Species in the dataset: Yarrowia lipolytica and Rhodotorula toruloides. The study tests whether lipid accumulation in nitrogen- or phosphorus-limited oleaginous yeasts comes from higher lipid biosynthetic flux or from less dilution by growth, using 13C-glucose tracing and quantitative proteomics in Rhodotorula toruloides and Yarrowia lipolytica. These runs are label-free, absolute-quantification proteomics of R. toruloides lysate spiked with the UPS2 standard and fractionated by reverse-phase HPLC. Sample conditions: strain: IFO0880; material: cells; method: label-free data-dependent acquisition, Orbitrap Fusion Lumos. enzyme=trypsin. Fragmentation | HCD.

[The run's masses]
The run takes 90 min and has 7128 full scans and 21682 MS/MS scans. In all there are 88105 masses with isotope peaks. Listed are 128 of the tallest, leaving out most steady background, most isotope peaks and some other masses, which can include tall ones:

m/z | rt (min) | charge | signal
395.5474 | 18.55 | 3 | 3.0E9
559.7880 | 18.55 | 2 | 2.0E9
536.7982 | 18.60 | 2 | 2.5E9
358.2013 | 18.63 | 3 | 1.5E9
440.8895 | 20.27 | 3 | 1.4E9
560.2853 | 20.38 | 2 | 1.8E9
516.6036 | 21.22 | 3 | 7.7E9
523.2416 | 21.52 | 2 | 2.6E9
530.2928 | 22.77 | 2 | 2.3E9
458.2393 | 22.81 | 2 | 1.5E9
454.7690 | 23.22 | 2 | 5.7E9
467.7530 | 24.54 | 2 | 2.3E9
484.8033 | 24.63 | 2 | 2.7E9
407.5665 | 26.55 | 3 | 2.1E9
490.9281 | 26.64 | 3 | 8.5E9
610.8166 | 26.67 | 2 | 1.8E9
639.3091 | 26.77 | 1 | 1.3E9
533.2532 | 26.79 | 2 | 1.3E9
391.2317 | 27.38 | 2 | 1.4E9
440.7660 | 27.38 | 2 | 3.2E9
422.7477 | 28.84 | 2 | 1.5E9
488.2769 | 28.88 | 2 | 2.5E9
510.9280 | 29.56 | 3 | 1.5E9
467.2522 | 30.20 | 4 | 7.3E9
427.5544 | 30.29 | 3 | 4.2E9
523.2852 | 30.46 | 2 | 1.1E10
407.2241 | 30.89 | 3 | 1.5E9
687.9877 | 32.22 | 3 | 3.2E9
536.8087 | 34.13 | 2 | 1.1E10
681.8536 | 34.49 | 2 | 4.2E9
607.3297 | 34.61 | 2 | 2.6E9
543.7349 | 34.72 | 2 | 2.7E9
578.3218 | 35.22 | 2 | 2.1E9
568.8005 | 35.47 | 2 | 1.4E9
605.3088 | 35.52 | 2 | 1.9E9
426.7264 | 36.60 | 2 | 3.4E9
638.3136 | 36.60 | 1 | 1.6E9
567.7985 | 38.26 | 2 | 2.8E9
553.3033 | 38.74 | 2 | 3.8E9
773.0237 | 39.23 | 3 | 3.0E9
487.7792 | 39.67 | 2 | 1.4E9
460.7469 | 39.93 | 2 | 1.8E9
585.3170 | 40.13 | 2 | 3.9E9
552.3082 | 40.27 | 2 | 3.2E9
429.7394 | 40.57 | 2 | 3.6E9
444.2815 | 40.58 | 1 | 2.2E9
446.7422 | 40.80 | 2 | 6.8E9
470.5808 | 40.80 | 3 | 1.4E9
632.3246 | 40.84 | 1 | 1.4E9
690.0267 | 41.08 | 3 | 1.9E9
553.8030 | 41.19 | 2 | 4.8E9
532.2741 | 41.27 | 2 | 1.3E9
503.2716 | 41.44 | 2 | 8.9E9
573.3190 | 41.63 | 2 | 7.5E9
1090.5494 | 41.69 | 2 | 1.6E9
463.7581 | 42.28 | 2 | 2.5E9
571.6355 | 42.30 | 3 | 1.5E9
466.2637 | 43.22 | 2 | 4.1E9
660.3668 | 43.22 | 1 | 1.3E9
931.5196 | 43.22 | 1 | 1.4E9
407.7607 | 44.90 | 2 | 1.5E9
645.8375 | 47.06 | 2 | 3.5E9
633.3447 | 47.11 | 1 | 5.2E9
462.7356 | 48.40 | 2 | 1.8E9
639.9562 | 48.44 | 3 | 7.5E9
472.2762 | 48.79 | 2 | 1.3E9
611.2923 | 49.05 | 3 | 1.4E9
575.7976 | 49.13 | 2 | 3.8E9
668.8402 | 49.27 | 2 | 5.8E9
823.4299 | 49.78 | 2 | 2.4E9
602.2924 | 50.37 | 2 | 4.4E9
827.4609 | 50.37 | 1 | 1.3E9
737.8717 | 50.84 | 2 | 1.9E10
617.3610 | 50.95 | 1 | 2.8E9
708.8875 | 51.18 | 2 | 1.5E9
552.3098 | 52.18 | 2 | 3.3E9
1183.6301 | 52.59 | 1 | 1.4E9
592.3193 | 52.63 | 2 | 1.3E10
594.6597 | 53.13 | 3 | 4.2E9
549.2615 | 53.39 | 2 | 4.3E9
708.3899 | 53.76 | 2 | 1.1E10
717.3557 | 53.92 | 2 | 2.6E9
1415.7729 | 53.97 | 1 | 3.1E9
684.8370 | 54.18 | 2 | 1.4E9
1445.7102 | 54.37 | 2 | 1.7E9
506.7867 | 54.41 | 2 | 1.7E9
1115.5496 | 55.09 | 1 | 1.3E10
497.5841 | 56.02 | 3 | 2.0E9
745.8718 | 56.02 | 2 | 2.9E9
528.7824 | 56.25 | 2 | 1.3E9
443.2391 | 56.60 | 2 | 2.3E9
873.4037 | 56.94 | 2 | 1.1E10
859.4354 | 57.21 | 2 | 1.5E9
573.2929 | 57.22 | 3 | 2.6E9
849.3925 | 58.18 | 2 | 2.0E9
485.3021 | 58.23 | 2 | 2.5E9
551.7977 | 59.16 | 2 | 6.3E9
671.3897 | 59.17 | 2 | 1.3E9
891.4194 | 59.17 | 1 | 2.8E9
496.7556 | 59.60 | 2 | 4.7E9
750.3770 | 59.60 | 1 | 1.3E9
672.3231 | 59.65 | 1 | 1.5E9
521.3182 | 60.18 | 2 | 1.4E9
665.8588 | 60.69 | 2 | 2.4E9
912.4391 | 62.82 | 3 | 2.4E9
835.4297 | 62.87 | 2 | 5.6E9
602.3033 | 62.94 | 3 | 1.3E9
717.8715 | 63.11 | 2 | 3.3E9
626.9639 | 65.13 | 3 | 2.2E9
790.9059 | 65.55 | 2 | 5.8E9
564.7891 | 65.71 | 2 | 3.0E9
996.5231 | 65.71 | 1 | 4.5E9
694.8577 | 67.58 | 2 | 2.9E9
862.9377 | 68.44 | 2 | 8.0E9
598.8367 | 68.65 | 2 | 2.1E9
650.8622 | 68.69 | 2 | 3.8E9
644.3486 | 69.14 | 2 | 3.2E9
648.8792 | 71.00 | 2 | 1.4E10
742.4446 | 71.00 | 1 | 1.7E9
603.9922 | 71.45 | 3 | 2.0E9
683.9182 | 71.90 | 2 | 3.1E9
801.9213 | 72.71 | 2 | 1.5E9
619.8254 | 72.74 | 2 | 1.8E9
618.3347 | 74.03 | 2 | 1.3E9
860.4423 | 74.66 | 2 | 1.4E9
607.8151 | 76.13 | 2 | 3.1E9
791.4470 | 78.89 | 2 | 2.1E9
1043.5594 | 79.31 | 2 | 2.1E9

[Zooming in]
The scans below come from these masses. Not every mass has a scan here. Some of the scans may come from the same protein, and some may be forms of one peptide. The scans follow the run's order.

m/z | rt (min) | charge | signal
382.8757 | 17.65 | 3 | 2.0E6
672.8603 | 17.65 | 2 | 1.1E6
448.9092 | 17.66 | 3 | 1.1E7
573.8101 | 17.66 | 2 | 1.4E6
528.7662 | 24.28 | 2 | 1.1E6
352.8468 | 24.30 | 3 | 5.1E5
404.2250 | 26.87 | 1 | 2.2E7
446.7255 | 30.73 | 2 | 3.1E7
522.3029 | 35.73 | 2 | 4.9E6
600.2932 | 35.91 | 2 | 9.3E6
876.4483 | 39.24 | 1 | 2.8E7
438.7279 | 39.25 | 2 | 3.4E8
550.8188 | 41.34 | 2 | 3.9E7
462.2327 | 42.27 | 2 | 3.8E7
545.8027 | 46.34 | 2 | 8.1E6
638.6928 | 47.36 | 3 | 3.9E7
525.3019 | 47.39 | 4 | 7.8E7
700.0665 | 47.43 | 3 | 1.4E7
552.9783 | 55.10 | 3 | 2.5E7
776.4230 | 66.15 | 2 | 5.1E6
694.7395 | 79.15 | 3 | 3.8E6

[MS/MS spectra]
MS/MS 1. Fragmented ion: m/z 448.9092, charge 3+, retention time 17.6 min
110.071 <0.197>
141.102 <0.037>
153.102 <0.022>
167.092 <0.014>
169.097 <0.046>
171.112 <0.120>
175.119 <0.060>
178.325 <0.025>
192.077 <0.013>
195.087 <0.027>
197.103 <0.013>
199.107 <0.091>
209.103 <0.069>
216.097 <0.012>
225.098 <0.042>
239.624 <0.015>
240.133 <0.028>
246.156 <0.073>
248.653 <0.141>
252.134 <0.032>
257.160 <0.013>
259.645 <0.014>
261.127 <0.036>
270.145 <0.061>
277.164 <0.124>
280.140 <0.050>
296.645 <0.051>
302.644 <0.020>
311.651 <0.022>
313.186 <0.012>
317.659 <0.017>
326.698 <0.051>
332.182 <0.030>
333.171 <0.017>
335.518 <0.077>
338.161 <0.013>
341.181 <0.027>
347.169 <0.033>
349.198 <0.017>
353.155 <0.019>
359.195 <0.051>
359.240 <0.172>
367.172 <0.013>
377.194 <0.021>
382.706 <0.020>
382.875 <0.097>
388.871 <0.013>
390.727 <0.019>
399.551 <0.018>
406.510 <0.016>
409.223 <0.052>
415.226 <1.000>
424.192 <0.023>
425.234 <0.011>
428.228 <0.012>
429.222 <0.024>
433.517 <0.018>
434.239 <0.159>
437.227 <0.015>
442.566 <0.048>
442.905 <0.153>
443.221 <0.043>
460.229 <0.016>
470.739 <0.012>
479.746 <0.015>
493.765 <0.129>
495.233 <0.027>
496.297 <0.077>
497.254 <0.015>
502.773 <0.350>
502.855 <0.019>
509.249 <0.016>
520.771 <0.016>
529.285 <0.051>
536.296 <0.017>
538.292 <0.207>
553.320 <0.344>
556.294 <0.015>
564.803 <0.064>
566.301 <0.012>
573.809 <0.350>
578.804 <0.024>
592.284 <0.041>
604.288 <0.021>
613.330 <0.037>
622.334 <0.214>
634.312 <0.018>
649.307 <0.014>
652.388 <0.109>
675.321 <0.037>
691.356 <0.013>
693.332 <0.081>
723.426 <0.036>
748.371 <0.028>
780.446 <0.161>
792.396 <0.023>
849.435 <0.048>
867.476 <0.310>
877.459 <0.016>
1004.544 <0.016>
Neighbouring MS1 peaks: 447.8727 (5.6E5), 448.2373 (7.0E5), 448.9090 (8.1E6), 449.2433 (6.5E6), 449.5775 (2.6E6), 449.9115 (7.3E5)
Fragment assignments: immonium H 110.071 | internal-PA-28 141.102 | internal-GH-28 167.092 | internal-PA 169.097 | a2 171.112 | y1 175.119 | internal-GH 195.087 | internal-HS-28 197.103 | b2 199.107 | internal-AH 209.103 | internal-SGA 216.097 | internal-HS 225.098 | b5(2+) 239.624 | internal-PAA 240.133 | y2 246.156 | y4(2+) 248.653 | b3-18 252.134 | b3 270.145 | y5(2+) 277.164 | internal-AAH 280.140 | b7-18(2+) 302.644 | b7(2+) 311.651 | a4 313.186 | y6(2+) 326.698 | b8-18(2+) 338.161 | b4 341.181 | b8(2+) 347.169 | internal-AHSG 353.155 | y11(3+) 359.195 | y3 359.240 | internal-AAHS 367.172 | internal-PAAH 377.194 | y12(3+) 382.875 | y8(2+) 390.727 | y13(3+) 415.226 | y9-18(2+) 425.234 | y9(2+) 434.239 | prec-18(3+) 442.905 | b5-18 460.229 | y10-18(2+) 493.765 | y4 496.297 | y10(2+) 502.773 | y11-18(2+) 529.285 | y5-17 536.296 | y11(2+) 538.292 | y5 553.320 | y12-18(2+) 564.803 | y12(2+) 573.809 | b7-18 604.288 | y13-18(2+) 613.330 | y13(2+) 622.334 | y6 652.388 | b8-18 675.321 | b8 693.332 | y7 723.426 | y8 780.446 | b9 792.396 | y9 867.476 | y10 1004.544
Possible sequences:
#1 TPAAHSGAVGHLAR [very high, 99%]

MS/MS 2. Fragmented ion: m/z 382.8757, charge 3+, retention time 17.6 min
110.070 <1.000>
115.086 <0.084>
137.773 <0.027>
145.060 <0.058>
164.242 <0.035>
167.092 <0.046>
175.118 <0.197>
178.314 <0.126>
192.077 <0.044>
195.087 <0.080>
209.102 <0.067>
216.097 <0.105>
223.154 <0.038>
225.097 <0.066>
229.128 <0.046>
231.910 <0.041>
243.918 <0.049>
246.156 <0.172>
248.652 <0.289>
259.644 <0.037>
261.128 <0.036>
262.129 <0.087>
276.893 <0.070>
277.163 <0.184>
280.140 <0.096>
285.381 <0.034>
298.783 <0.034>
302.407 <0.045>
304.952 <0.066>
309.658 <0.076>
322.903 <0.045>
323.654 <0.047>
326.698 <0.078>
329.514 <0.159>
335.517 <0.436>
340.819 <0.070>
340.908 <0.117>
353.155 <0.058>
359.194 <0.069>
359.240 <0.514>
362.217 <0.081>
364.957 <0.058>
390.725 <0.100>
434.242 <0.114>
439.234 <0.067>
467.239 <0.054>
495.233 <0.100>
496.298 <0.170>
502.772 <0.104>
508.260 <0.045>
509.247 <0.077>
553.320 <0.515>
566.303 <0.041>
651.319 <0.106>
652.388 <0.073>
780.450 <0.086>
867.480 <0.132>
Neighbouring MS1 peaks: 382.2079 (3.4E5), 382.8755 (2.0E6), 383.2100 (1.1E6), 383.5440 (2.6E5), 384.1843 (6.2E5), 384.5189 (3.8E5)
Relative to scan 1, this peptide measures about 198.10 Da lighter. The two peak together, so the shorter may have broken off the longer in the ion source. The peaks in common include scan 1's y6, y6(2+), y8, y8(2+), y9, y9(2+), y10(2+) and y11(3+). Moved by the same mass: that scan's b8 to 495.233 (b6 here).
Fragment assignments: immonium H 110.070 | a2 115.086 | internal-SG 145.060 | internal-GH-28 167.092 | y1 175.118 | internal-GH 195.087 | internal-AH 209.102 | internal-SGA 216.097 | internal-HS 225.097 | y2-17 229.128 | y2 246.156 | y4(2+) 248.652 | b3-18 262.129 | y5(2+) 277.163 | b3 280.140 | y6(2+) 326.698 | y10(3+) 335.517 | internal-AHSG 353.155 | y11(3+) 359.194 | y3 359.240 | y7(2+) 362.217 | y8(2+) 390.725 | y9(2+) 434.242 | b6 495.233 | y4 496.298 | y10(2+) 502.772 | y5 553.320 | b8 651.319 | y6 652.388 | y8 780.450 | y9 867.480
Possible sequences:
#1 AAHSGAVGHLAR [very high, 99%]

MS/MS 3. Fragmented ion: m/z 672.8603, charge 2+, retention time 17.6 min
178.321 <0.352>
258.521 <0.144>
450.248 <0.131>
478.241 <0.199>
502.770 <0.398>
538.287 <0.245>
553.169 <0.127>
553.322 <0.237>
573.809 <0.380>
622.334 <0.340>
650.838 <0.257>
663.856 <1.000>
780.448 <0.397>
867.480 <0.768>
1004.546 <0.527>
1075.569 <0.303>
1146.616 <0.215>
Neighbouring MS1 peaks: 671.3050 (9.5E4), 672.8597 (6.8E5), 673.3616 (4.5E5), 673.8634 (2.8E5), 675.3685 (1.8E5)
Same neutral mass as scan 1, at another charge and at about the same time. Shared peaks include scan 1's y5, y8, y9, y10, y10(2+), y11(2+), y12(2+) and y13(2+).
Fragment assignments: a5 450.248 | b5 478.241 | y10(2+) 502.770 | y11(2+) 538.287 | y5 553.322 | y12(2+) 573.809 | y13(2+) 622.334 | prec-18(2+) 663.856 | y8 780.448 | y9 867.480 | y10 1004.546 | y11 1075.569 | y12 1146.616
Possible sequences:
#1 TPAAHSGAVGHLAR [very high, 99%]

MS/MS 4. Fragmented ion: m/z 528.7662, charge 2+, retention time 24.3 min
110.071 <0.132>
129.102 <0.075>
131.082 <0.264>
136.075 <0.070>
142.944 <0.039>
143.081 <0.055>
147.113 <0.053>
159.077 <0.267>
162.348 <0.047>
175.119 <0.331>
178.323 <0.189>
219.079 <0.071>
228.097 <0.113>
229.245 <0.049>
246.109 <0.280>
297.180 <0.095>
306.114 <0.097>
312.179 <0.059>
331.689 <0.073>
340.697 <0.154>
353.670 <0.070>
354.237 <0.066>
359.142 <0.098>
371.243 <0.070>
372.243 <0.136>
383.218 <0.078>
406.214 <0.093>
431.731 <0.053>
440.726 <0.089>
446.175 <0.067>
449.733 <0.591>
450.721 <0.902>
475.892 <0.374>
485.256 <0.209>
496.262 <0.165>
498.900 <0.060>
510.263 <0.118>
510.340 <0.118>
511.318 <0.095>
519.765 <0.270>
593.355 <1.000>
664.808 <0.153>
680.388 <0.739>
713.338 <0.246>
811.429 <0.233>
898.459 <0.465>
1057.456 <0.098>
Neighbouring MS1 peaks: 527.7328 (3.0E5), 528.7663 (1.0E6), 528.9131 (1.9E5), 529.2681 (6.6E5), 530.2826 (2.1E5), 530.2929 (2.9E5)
Fragment assignments: immonium H 110.071 | a2 131.082 | b2 159.077 | y1 175.119 | internal-SM 219.079 | b3-18 228.097 | b3 246.109 | y5(2+) 297.180 | internal-SMS 306.114 | y2 312.179 | y6-18(2+) 331.689 | y6(2+) 340.697 | b4-18 359.142 | y3 383.218 | y7(2+) 406.214 | y8-18(2+) 440.726 | b5-18 446.175 | y8(2+) 449.733 | y9(2+) 485.256 | prec-18(2+) 519.765 | y5 593.355 | y6 680.388 | y7 811.429 | y8 898.459
Possible sequences:
#1 SASMSPLAHR [very high, 99%]

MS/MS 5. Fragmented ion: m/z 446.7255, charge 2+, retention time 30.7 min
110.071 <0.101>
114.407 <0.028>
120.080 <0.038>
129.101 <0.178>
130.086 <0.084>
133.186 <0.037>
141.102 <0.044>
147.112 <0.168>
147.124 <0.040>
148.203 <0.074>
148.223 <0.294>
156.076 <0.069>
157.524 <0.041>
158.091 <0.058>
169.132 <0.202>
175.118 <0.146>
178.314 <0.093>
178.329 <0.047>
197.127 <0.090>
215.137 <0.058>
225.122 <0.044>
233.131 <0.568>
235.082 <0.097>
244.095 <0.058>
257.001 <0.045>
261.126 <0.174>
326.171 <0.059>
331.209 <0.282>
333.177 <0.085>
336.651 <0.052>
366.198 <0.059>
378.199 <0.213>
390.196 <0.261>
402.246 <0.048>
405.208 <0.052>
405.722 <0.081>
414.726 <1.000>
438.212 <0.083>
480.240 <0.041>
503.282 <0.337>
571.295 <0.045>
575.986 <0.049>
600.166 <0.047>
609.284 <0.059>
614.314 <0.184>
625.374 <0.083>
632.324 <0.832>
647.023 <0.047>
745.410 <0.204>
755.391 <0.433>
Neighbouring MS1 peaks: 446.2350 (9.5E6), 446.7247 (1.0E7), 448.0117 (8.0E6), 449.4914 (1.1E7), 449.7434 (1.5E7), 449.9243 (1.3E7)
Fragment assignments: y1-18 129.101 | y1-17 130.086 | y1 147.112 | b2-64 197.127 | a2 233.131 | b2 261.126 | b3-64 326.171 | y3 333.177 | y4 390.196 | prec-64(2+) 414.726 | prec-17(2+) 438.212 | y5 503.282 | y6-18 614.314 | y6 632.324 | y7 745.410
Possible sequences:
#1 M(+15.99)LELGGEK [very high, 99%]

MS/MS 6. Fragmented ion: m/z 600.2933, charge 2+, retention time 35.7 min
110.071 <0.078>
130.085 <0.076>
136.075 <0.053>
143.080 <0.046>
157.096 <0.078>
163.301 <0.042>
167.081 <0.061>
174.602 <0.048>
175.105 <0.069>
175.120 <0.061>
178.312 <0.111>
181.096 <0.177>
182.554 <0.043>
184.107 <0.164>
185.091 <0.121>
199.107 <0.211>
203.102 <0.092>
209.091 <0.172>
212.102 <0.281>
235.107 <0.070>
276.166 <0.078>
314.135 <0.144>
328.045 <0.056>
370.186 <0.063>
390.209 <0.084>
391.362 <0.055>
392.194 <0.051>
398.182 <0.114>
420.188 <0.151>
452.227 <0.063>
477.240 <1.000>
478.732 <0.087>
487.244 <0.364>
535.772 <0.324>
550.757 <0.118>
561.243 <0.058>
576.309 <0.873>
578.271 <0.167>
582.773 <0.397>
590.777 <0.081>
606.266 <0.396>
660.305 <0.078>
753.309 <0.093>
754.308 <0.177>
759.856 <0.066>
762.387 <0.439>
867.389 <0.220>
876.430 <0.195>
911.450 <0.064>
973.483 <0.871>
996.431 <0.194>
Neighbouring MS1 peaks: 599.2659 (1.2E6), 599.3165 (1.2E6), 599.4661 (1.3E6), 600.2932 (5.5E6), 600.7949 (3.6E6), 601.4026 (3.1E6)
Fragment assignments: y1 175.120 | internal-PN-28 184.107 | a2 199.107 | b2-18 209.091 | internal-PN 212.102 | y2 276.166 | y3 390.209 | internal-PNW 398.182 | b4-18 420.188 | y4 477.240 | y8-17(2+) 478.732 | y8(2+) 487.244 | y9(2+) 535.772 | y5 576.309 | b5-18 606.266 | y6 762.387 | y7 876.430 | y8 973.483
Possible sequences:
#1 EPPNWVSNTR [very high, 99%]

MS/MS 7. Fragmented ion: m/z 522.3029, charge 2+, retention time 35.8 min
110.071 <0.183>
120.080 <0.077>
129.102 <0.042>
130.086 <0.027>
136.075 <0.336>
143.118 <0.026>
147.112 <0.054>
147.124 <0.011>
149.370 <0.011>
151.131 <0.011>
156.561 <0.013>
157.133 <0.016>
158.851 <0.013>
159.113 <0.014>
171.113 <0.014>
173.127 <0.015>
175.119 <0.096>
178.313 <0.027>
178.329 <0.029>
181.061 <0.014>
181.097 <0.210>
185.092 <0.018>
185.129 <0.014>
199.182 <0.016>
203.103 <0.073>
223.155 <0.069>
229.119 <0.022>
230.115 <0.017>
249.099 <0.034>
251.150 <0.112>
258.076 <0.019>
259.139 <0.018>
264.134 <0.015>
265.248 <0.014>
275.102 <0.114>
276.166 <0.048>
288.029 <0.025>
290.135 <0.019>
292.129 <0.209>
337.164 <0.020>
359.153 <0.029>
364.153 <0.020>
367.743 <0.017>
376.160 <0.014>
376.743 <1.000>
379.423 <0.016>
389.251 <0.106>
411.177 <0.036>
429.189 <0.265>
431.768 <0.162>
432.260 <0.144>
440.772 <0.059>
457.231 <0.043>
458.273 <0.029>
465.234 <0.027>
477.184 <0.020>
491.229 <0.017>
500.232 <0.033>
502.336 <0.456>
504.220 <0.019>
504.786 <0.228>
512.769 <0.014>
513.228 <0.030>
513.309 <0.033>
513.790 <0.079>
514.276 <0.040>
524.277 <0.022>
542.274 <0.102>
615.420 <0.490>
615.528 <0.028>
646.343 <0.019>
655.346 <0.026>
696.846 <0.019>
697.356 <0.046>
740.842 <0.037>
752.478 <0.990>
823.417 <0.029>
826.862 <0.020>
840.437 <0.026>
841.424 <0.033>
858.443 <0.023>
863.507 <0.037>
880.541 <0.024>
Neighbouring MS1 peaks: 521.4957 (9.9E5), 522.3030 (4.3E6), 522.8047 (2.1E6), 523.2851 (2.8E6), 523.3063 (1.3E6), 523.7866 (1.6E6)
Fragment assignments: immonium H 110.071 | immonium Y 136.075 | y1 175.119 | internal-HI-28 223.155 | internal-HI 251.150 | y2-17 259.139 | a2 264.134 | b2-17 275.102 | y2 276.166 | b2 292.129 | y6(2+) 376.743 | y3 389.251 | b3-18 411.177 | b3 429.189 | y7-18(2+) 431.768 | y7-17(2+) 432.260 | y7(2+) 440.772 | y4 502.336 | prec-17(2+) 513.790 | a4 514.276 | b4 542.274 | y5 615.420 | y6 752.478 | y7-17 863.507 | y7 880.541
Possible sequences:
#1 YQHILLTR [very high, 99%]

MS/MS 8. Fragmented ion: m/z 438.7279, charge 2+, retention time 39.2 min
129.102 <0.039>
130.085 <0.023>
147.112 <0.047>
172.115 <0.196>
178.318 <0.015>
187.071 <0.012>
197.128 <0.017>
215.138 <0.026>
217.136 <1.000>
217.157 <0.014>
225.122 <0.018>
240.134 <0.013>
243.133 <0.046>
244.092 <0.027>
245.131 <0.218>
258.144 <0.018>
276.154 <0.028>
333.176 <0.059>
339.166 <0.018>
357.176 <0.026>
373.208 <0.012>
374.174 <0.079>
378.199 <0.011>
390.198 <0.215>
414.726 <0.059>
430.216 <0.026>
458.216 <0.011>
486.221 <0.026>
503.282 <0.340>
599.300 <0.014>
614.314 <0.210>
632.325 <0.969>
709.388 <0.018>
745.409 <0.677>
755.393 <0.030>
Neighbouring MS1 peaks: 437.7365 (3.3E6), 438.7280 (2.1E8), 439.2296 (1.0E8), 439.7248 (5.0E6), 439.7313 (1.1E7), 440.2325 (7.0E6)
Compared with scan 5, this peptide measures about 16.00 Da lighter. Recurring here: scan 5's y1, y3, y4, y5, y6 and y7. Shifted by that mass: that scan's b2 to 245.131.
Fragment assignments: y1-18 129.102 | y1-17 130.085 | y1 147.112 | internal-GE 187.071 | internal-LE-28 215.138 | a2 217.136 | internal-LE-18 225.122 | internal-LE 243.133 | internal-GGE 244.092 | b2 245.131 | y2-18 258.144 | y2 276.154 | y3 333.176 | internal-ELGG 357.176 | y7(2+) 373.208 | b3 374.174 | y4 390.198 | prec-17(2+) 430.216 | y5 503.282 | y6-18 614.314 | y6 632.325 | y7 745.409
Possible sequences:
#1 MLELGGEK [very high, 99%]

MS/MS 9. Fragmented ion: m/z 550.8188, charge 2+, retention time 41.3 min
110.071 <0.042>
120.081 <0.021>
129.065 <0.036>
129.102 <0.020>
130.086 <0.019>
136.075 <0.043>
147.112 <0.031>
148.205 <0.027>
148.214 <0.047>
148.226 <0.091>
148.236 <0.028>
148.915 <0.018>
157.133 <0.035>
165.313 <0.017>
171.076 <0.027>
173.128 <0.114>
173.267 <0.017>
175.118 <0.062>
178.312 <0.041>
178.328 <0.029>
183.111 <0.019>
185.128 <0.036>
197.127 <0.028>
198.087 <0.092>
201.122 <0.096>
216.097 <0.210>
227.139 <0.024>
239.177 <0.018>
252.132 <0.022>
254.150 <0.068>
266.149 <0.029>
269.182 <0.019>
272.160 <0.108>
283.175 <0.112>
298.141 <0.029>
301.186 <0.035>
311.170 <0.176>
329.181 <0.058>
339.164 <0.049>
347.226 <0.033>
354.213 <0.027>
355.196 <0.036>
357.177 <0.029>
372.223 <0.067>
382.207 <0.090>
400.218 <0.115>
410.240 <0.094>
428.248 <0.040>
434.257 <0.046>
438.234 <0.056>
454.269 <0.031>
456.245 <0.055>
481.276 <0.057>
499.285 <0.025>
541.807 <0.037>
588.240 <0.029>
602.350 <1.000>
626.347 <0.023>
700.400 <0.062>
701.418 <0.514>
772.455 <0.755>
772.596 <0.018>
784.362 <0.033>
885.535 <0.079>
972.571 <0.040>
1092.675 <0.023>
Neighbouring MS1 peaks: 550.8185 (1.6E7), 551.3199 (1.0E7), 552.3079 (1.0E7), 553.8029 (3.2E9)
Fragment assignments: b2 129.065 | y1-18 129.102 | y1-17 130.086 | y1 147.112 | internal-LA-28 157.133 | internal-SL-28 173.128 | internal-SL-18 183.111 | internal-LA 185.128 | internal-VP 197.127 | b3-18 198.087 | internal-SL 201.122 | b3 216.097 | internal-ASL-18 254.150 | internal-ASL 272.160 | a4 301.186 | b4-18 311.170 | b4 329.181 | y3 347.226 | internal-VPAS 355.196 | internal-PAST 357.177 | a5 372.223 | b5-18 382.207 | b5 400.218 | y4 434.257 | internal-PASTV 456.245 | b6-18 481.276 | b6 499.285 | prec-18(2+) 541.807 | y6 602.350 | y7 701.418 | y8 772.455 | y9 885.535 | y10 972.571
Possible sequences:
#1 GASLAVPASTVK [high, 95%]

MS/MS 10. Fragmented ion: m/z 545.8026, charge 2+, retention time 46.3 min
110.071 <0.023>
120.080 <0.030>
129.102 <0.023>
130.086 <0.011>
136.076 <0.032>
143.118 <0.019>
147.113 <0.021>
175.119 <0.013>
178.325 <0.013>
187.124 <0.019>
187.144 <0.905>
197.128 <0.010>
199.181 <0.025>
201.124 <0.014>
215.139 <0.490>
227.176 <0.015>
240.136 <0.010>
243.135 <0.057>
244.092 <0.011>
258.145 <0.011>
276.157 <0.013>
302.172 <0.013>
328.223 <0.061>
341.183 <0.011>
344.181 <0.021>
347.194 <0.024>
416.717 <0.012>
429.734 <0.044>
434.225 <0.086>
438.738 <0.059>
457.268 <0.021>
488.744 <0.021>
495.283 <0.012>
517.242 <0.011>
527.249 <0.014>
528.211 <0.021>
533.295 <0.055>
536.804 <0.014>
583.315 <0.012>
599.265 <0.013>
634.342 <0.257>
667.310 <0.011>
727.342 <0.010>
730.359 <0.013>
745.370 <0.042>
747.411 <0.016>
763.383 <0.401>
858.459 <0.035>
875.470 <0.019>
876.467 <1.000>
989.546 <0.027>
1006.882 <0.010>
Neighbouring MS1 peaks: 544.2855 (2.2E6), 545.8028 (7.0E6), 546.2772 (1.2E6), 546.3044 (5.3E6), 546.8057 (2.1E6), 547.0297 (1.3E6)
Fragment assignments: y1-18 129.102 | y1-17 130.086 | y1 147.113 | a2 187.144 | b2-18 197.128 | internal-LL-28 199.181 | internal-TV 201.124 | b2 215.139 | internal-LL 227.176 | internal-LE 243.135 | y2-18 258.145 | y2 276.157 | b3 328.223 | internal-LET 344.181 | y3 347.194 | y8-18(2+) 429.734 | y4 434.225 | y8(2+) 438.738 | b4 457.268 | y9(2+) 495.283 | y5 533.295 | prec-18(2+) 536.804 | y6 634.342 | y7-18 745.370 | y7 763.383 | y8-18 858.459 | y8 876.467 | y9 989.546
Possible sequences:
#1 TLLETVSAEK [very high, 99%]

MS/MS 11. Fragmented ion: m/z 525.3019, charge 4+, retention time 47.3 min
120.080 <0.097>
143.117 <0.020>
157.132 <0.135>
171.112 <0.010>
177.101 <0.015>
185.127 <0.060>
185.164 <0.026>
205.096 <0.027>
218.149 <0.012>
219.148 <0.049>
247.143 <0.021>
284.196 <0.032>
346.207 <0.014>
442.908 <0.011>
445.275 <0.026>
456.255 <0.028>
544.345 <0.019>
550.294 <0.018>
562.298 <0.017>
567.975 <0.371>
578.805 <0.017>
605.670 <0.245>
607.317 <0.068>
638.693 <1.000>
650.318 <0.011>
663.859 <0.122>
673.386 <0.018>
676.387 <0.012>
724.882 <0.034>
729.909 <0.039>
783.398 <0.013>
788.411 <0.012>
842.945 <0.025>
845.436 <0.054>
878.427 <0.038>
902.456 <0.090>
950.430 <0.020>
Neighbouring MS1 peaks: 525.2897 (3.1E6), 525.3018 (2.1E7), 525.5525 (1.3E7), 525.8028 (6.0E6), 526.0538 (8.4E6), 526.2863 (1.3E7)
Fragment assignments: a2 157.132 | b2 185.127 | b3 284.196 | y4 456.255 | y15(3+) 567.975 | y16(3+) 605.670 | y17(3+) 638.693 | y18(3+) 676.387 | y13(2+) 724.882 | y7 783.398 | y15-17(2+) 842.945
Possible sequences:
#1 AIVIPRPGQLNRPTEPSPR [high, 90%]

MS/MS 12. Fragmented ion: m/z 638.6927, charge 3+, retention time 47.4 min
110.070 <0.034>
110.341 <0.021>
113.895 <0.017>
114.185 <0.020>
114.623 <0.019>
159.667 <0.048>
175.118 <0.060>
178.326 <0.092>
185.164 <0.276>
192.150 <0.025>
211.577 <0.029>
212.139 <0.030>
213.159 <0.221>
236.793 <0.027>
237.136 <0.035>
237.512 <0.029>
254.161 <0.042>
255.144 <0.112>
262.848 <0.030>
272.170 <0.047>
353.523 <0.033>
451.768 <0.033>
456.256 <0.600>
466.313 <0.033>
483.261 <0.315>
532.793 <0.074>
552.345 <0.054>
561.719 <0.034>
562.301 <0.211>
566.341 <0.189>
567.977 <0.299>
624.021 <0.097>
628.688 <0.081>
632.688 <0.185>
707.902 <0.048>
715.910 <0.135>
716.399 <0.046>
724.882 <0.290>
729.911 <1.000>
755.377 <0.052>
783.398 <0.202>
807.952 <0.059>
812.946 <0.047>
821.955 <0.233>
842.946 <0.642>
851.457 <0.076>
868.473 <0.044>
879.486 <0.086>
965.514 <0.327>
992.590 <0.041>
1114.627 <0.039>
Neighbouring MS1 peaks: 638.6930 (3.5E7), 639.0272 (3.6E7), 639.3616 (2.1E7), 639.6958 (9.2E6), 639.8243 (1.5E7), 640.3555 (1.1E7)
Compared with scan 11, this peptide measures about 184.12 Da lighter. The two peak together, so the shorter may have broken off the longer in the ion source. The peaks in common include scan 11's y4, y7, y13(2+) and y15(3+).
Fragment assignments: y1 175.118 | a2 185.164 | b2 213.159 | y2-18 254.161 | y2-17 255.144 | y2 272.170 | y4 456.256 | b4 466.313 | b10(2+) 566.341 | y15(3+) 567.977 | prec-18(3+) 632.688 | y13(2+) 724.882 | b13(2+) 729.911 | y7 783.398 | b15-18(2+) 812.946 | b15(2+) 821.955 | y15-17(2+) 842.946 | y15(2+) 851.457
Possible sequences:
#1 VIPRPGQLNRPTEPSPR [high, 90%]

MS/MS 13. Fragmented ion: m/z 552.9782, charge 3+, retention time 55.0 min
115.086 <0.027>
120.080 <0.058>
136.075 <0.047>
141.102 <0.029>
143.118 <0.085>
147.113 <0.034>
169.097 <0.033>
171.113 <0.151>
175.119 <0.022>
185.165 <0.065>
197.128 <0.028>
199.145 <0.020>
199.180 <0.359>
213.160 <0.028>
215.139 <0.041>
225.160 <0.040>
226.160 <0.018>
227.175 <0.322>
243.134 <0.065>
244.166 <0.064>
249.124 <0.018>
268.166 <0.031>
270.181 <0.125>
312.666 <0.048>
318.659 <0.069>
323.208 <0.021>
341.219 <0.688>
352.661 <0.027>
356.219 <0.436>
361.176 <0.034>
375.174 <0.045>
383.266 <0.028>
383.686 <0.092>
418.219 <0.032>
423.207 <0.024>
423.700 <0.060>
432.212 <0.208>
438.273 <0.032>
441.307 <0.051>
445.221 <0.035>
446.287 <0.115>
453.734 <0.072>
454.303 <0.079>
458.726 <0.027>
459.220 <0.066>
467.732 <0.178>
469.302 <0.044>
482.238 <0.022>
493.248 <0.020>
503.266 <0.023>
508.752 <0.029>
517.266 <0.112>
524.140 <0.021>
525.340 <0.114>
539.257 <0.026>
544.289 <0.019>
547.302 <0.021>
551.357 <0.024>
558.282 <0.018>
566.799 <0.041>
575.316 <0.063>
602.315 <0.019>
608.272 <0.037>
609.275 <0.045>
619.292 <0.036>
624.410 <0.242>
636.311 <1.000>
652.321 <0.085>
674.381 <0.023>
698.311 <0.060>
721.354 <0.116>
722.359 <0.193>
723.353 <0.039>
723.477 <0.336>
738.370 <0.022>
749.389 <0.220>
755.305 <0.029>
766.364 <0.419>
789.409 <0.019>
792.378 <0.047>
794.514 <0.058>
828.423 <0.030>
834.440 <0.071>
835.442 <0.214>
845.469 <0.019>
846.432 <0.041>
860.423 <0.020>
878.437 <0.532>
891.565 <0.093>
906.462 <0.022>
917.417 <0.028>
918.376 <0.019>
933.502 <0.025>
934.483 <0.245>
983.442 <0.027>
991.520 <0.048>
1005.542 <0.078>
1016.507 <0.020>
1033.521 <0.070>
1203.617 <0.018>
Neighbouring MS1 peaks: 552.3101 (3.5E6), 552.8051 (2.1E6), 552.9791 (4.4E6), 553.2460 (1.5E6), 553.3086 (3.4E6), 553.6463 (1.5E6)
Fragment assignments: immonium F 120.080 | immonium Y 136.075 | y1 147.113 | y3(2+) 171.113 | y2 244.166 | internal-PAV 268.166 | internal-AVV 270.181 | y3-18 323.208 | y3 341.219 | b6-17(2+) 375.174 | internal-VVAI 383.266 | b6(2+) 383.686 | b7-18(2+) 423.207 | b7-17(2+) 423.700 | b7(2+) 432.212 | internal-PAVVA 438.273 | y9(2+) 446.287 | y4 454.303 | b8-18(2+) 458.726 | b8-17(2+) 459.220 | b8(2+) 467.732 | b9-17(2+) 508.752 | b9(2+) 517.266 | y5 525.340 | prec-17(3+) 547.302 | internal-PAVVAI 551.357 | b10-17(2+) 558.282 | b10(2+) 566.799 | b11(2+) 602.315 | y6 624.410 | b5 652.321 | y7 723.477 | a6 738.370 | b6 766.364 | y8 794.514 | y9 891.565 | b9 1033.521 | b11 1203.617
Possible sequences:
#1 YRQGFNPAVVAIPPK [very high, 99%]

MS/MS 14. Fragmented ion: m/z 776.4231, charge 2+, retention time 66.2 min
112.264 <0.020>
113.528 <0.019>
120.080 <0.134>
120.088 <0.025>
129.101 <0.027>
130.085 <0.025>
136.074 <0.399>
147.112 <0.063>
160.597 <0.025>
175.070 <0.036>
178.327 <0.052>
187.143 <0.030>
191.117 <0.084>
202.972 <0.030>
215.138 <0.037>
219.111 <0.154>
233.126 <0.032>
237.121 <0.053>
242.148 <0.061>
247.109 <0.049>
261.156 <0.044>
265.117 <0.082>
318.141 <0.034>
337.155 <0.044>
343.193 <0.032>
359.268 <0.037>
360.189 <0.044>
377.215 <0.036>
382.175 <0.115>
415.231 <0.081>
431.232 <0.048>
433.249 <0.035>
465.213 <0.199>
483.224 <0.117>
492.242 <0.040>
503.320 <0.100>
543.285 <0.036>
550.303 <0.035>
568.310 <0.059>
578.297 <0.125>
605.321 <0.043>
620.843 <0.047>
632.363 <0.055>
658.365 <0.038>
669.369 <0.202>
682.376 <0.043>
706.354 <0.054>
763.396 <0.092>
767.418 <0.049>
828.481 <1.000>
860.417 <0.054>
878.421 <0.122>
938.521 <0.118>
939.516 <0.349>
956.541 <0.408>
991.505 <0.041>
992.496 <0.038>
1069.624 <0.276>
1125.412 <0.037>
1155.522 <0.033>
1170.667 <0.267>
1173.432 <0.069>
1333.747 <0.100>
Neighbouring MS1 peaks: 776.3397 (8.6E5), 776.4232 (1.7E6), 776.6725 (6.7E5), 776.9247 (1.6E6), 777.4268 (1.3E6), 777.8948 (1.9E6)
Fragment assignments: immonium F 120.080 | y1-18 129.101 | y1-17 130.085 | immonium Y 136.074 | y1 147.112 | internal-TI-28 187.143 | a2 191.117 | internal-TI 215.138 | b2 219.111 | internal-YT-28 237.121 | internal-IQ 242.148 | internal-YT-18 247.109 | internal-YT 265.117 | y3 359.268 | b3 382.175 | b4-18 465.213 | b4 483.224 | y5 503.320 | b5-18 578.297 | y6 632.363 | y12-18(2+) 658.365 | b6-18 706.354 | prec-18(2+) 767.418 | y8 828.481 | y9-18 938.521 | y9-17 939.516 | y9 956.541 | y10 1069.624 | y11 1170.667 | y12 1333.747
Possible sequences:
#1 FAYTIQPVEGSIVK [very high, 99%]

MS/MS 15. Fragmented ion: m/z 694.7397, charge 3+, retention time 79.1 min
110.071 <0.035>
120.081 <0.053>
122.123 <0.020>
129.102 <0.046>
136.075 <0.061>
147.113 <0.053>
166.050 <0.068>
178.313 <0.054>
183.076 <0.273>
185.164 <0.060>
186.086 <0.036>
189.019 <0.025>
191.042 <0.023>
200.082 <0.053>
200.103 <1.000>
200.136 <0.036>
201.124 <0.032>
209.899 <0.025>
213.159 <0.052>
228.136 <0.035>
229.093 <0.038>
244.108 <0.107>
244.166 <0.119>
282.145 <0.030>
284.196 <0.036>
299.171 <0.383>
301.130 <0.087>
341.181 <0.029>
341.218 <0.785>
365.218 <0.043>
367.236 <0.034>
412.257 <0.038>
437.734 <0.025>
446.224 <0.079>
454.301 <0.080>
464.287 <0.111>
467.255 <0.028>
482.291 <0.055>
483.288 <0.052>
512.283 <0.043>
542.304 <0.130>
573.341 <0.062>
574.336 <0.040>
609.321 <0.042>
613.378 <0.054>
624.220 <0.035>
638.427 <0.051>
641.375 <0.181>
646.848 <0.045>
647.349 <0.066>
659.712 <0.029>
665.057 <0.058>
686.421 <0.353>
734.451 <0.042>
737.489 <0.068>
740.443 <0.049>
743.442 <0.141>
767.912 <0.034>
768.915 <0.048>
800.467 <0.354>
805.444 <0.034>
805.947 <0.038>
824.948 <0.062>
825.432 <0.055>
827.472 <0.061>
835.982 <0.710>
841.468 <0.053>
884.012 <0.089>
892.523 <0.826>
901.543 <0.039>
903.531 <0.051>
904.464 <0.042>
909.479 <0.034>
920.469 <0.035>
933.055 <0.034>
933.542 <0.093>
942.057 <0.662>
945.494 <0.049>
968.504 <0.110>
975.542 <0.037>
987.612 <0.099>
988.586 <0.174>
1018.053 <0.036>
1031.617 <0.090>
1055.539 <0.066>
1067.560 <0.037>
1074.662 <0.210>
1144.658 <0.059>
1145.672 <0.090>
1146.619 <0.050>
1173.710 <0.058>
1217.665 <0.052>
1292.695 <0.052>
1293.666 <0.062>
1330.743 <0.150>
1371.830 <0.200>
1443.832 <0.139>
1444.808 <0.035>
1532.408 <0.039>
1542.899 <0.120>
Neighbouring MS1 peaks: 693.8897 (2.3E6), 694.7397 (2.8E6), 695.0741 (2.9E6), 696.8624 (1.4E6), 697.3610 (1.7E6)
Fragment assignments: immonium H 110.071 | y1-18 129.102 | y1 147.113 | b2-17 183.076 | internal-VL-28 185.164 | internal-AN 186.086 | b2 200.103 | internal-TV 201.124 | internal-VL 213.159 | internal-QV 228.136 | internal-NN 229.093 | y2 244.166 | b3-17 282.145 | y5(2+) 284.196 | b3 299.171 | y3 341.218 | b4 412.257 | y4 454.301 | b5 483.288 | y6 638.427 | y13(2+) 686.421 | y7 737.489 | y14(2+) 743.442 | y15(2+) 800.467 | b16-18(2+) 805.947 | y16-17(2+) 827.472 | y16(2+) 835.982 | y17-17(2+) 884.012 | y17(2+) 892.523 | b9 909.479 | y18-18(2+) 933.055 | y18-17(2+) 933.542 | y18(2+) 942.057 | y10 1074.662 | y13 1371.830 | b14 1444.808
Possible sequences:
#1 AQVLANNPTVSHLVALLPPK [very high, 99%]

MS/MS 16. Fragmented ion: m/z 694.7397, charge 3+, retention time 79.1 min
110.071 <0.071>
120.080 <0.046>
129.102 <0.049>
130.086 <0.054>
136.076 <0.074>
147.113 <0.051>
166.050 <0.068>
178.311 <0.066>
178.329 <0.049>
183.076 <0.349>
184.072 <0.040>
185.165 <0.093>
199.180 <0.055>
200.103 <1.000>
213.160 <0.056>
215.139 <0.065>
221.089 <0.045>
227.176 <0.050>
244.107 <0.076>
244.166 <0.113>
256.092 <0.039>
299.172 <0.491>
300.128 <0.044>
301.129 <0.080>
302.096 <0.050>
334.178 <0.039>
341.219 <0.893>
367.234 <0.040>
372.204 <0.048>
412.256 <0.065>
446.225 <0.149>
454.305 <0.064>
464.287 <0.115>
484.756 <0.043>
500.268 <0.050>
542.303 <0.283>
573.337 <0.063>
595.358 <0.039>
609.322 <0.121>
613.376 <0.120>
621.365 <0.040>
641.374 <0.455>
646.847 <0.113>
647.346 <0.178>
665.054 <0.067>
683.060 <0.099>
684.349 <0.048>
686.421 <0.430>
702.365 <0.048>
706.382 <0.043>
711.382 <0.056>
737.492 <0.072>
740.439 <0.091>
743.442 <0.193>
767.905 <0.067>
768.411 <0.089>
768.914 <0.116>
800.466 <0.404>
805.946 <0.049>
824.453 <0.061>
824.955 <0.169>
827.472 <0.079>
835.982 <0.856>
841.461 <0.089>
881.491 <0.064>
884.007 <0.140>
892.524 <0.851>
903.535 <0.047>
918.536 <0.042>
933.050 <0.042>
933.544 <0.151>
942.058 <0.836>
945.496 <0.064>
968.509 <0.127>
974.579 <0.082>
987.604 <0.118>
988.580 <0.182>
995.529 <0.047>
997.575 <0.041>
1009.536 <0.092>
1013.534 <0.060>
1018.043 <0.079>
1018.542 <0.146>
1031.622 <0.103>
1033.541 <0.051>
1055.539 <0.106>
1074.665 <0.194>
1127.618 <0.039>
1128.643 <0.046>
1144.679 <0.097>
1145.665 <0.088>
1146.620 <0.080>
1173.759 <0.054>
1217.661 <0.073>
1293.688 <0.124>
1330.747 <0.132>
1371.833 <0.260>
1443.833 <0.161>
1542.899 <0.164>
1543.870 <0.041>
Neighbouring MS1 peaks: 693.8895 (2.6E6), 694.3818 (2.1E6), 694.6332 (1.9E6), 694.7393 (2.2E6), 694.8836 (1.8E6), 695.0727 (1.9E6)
The same precursor as scan 15 and at about the same time. Shared peaks include scan 15's y10, y13, y13(2+), y14(2+), y15(2+), y16(2+), y17(2+) and y18(2+).
Fragment assignments: immonium H 110.071 | y1-18 129.102 | y1-17 130.086 | y1 147.113 | b2-17 183.076 | internal-VL-28 185.165 | internal-LL-28 199.180 | b2 200.103 | internal-VL 213.160 | internal-LL 227.176 | y2 244.166 | b3 299.172 | internal-ANN 300.128 | y3 341.219 | b4 412.256 | y4 454.305 | y13(2+) 686.421 | b7 711.382 | y7 737.492 | y14(2+) 743.442 | y15(2+) 800.466 | y16-17(2+) 827.472 | y16(2+) 835.982 | y17-17(2+) 884.007 | y17(2+) 892.524 | y18-18(2+) 933.050 | y18-17(2+) 933.544 | y18(2+) 942.058 | y19-17(2+) 997.575 | y10 1074.665 | y13 1371.833
Possible sequences:
#1 AQVLANNPTVSHLVALLPPK [very high, 99%]

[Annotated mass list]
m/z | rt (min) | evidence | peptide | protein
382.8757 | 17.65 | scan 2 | AAHSGAVGHLAR | BY PROTMAP: gi|472581915|gb|EMS19623.1| kinesin family member 20/23 [Rhodosporidium toruloides NP11] gi|647394960|emb|CDR36196.1| RHTO0S01e16358g1_1 [Rhodosporidium toruloides] (A0A0K3C8F1)
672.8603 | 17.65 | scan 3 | TPAAHSGAVGHLAR | BY PROTMAP: gi|472581915|gb|EMS19623.1| kinesin family member 20/23 [Rhodosporidium toruloides NP11] gi|647394960|emb|CDR36196.1| RHTO0S01e16358g1_1 [Rhodosporidium toruloides] (A0A0K3C8F1)
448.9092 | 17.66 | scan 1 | TPAAHSGAVGHLAR | BY PROTMAP: gi|472581915|gb|EMS19623.1| kinesin family member 20/23 [Rhodosporidium toruloides NP11] gi|647394960|emb|CDR36196.1| RHTO0S01e16358g1_1 [Rhodosporidium toruloides] (A0A0K3C8F1)
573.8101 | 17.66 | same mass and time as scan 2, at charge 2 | AAHSGAVGHLAR | BY PROTMAP: gi|472581915|gb|EMS19623.1| kinesin family member 20/23 [Rhodosporidium toruloides NP11] gi|647394960|emb|CDR36196.1| RHTO0S01e16358g1_1 [Rhodosporidium toruloides] (A0A0K3C8F1)
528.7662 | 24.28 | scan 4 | SASMSPLAHR | BY PROTMAP: gi|472581915|gb|EMS19623.1| kinesin family member 20/23 [Rhodosporidium toruloides NP11] gi|647394960|emb|CDR36196.1| RHTO0S01e16358g1_1 [Rhodosporidium toruloides] (A0A0K3C8F1)
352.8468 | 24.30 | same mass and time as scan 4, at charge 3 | SASMSPLAHR | BY PROTMAP: gi|472581915|gb|EMS19623.1| kinesin family member 20/23 [Rhodosporidium toruloides NP11] gi|647394960|emb|CDR36196.1| RHTO0S01e16358g1_1 [Rhodosporidium toruloides] (A0A0K3C8F1)
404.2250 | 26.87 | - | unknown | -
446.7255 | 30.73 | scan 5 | M(+15.99)LELGGEK | FGENESH: predicted gene_2.406 protein (A0A0K3CDY1)
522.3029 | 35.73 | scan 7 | YQHILLTR | BY PROTMAP: gi|342319821|gb|EGU11767.1| Proteophosphoglycan ppg4 [Rhodotorula glutinis ATCC 204091] (A0A0K3CH38)
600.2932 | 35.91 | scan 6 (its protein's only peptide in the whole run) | EPPNWVSNTR | BY PROTMAP: gi|647400449|emb|CDR45917.1| RHTO0S11e06326g1_1 [Rhodosporidium toruloides] (A0A0K3CRS2) (rests on one peptide)
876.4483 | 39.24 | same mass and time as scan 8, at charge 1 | MLELGGEK | FGENESH: predicted gene_2.406 protein (A0A0K3CDY1)
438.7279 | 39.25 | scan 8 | MLELGGEK | FGENESH: predicted gene_2.406 protein (A0A0K3CDY1)
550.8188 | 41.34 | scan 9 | GASLAVPASTVK | BY PROTMAP: gi|472581915|gb|EMS19623.1| kinesin family member 20/23 [Rhodosporidium toruloides NP11] gi|647394960|emb|CDR36196.1| RHTO0S01e16358g1_1 [Rhodosporidium toruloides] (A0A0K3C8F1)
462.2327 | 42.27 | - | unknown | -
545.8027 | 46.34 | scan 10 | TLLETVSAEK | FGENESH: predicted gene_2.406 protein (A0A0K3CDY1)
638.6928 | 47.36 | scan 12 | VIPRPGQLNRPTEPSPR | FGENESH: predicted gene_2.406 protein (A0A0K3CDY1)
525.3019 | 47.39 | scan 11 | AIVIPRPGQLNRPTEPSPR | FGENESH: predicted gene_2.406 protein (A0A0K3CDY1)
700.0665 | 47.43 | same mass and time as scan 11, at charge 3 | AIVIPRPGQLNRPTEPSPR | FGENESH: predicted gene_2.406 protein (A0A0K3CDY1)
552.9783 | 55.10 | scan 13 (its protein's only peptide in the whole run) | YRQGFNPAVVAIPPK | phosphogluconate dehydrogenase (NADP(+)-dependent, decarboxylating) (A0A0K3CLC4) (rests on one peptide)
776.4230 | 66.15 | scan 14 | FAYTIQPVEGSIVK | BY PROTMAP: gi|342319821|gb|EGU11767.1| Proteophosphoglycan ppg4 [Rhodotorula glutinis ATCC 204091] (A0A0K3CH38)
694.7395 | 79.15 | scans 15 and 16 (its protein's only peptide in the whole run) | AQVLANNPTVSHLVALLPPK | Xylanolytic transcriptional activator regulatory domain-containing protein (A0A2T0A708) (rests on one peptide)

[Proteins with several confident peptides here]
- Scans 1, 2, 3, 4 and 9: 4 peptides of BY PROTMAP: gi|472581915|gb|EMS19623.1| kinesin family member 20/23 [Rhodosporidium toruloides NP11] gi|647394960|emb|CDR36196.1| RHTO0S01e16358g1_1 [Rhodosporidium toruloides] (FGENESH: predicted gene_1.748, A0A0K3C8F1). These scans cover residues 111-122, 143-156 and 846-855 of its 1084 residues.
- Scans 5, 8, 10, 11 and 12: 4 peptides of FGENESH: predicted gene_2.406 protein (FGENESH: predicted gene_2.406, A0A0K3CDY1). These scans cover residues 74-92, 239-246 and 631-640 of its 1773 residues.
- Scans 7 and 14: 2 peptides of BY PROTMAP: gi|342319821|gb|EGU11767.1| Proteophosphoglycan ppg4 [Rhodotorula glutinis ATCC 204091] (FGENESH: predicted gene_4.138, A0A0K3CH38). These scans cover residues 307-314 and 925-938 of its 1641 residues.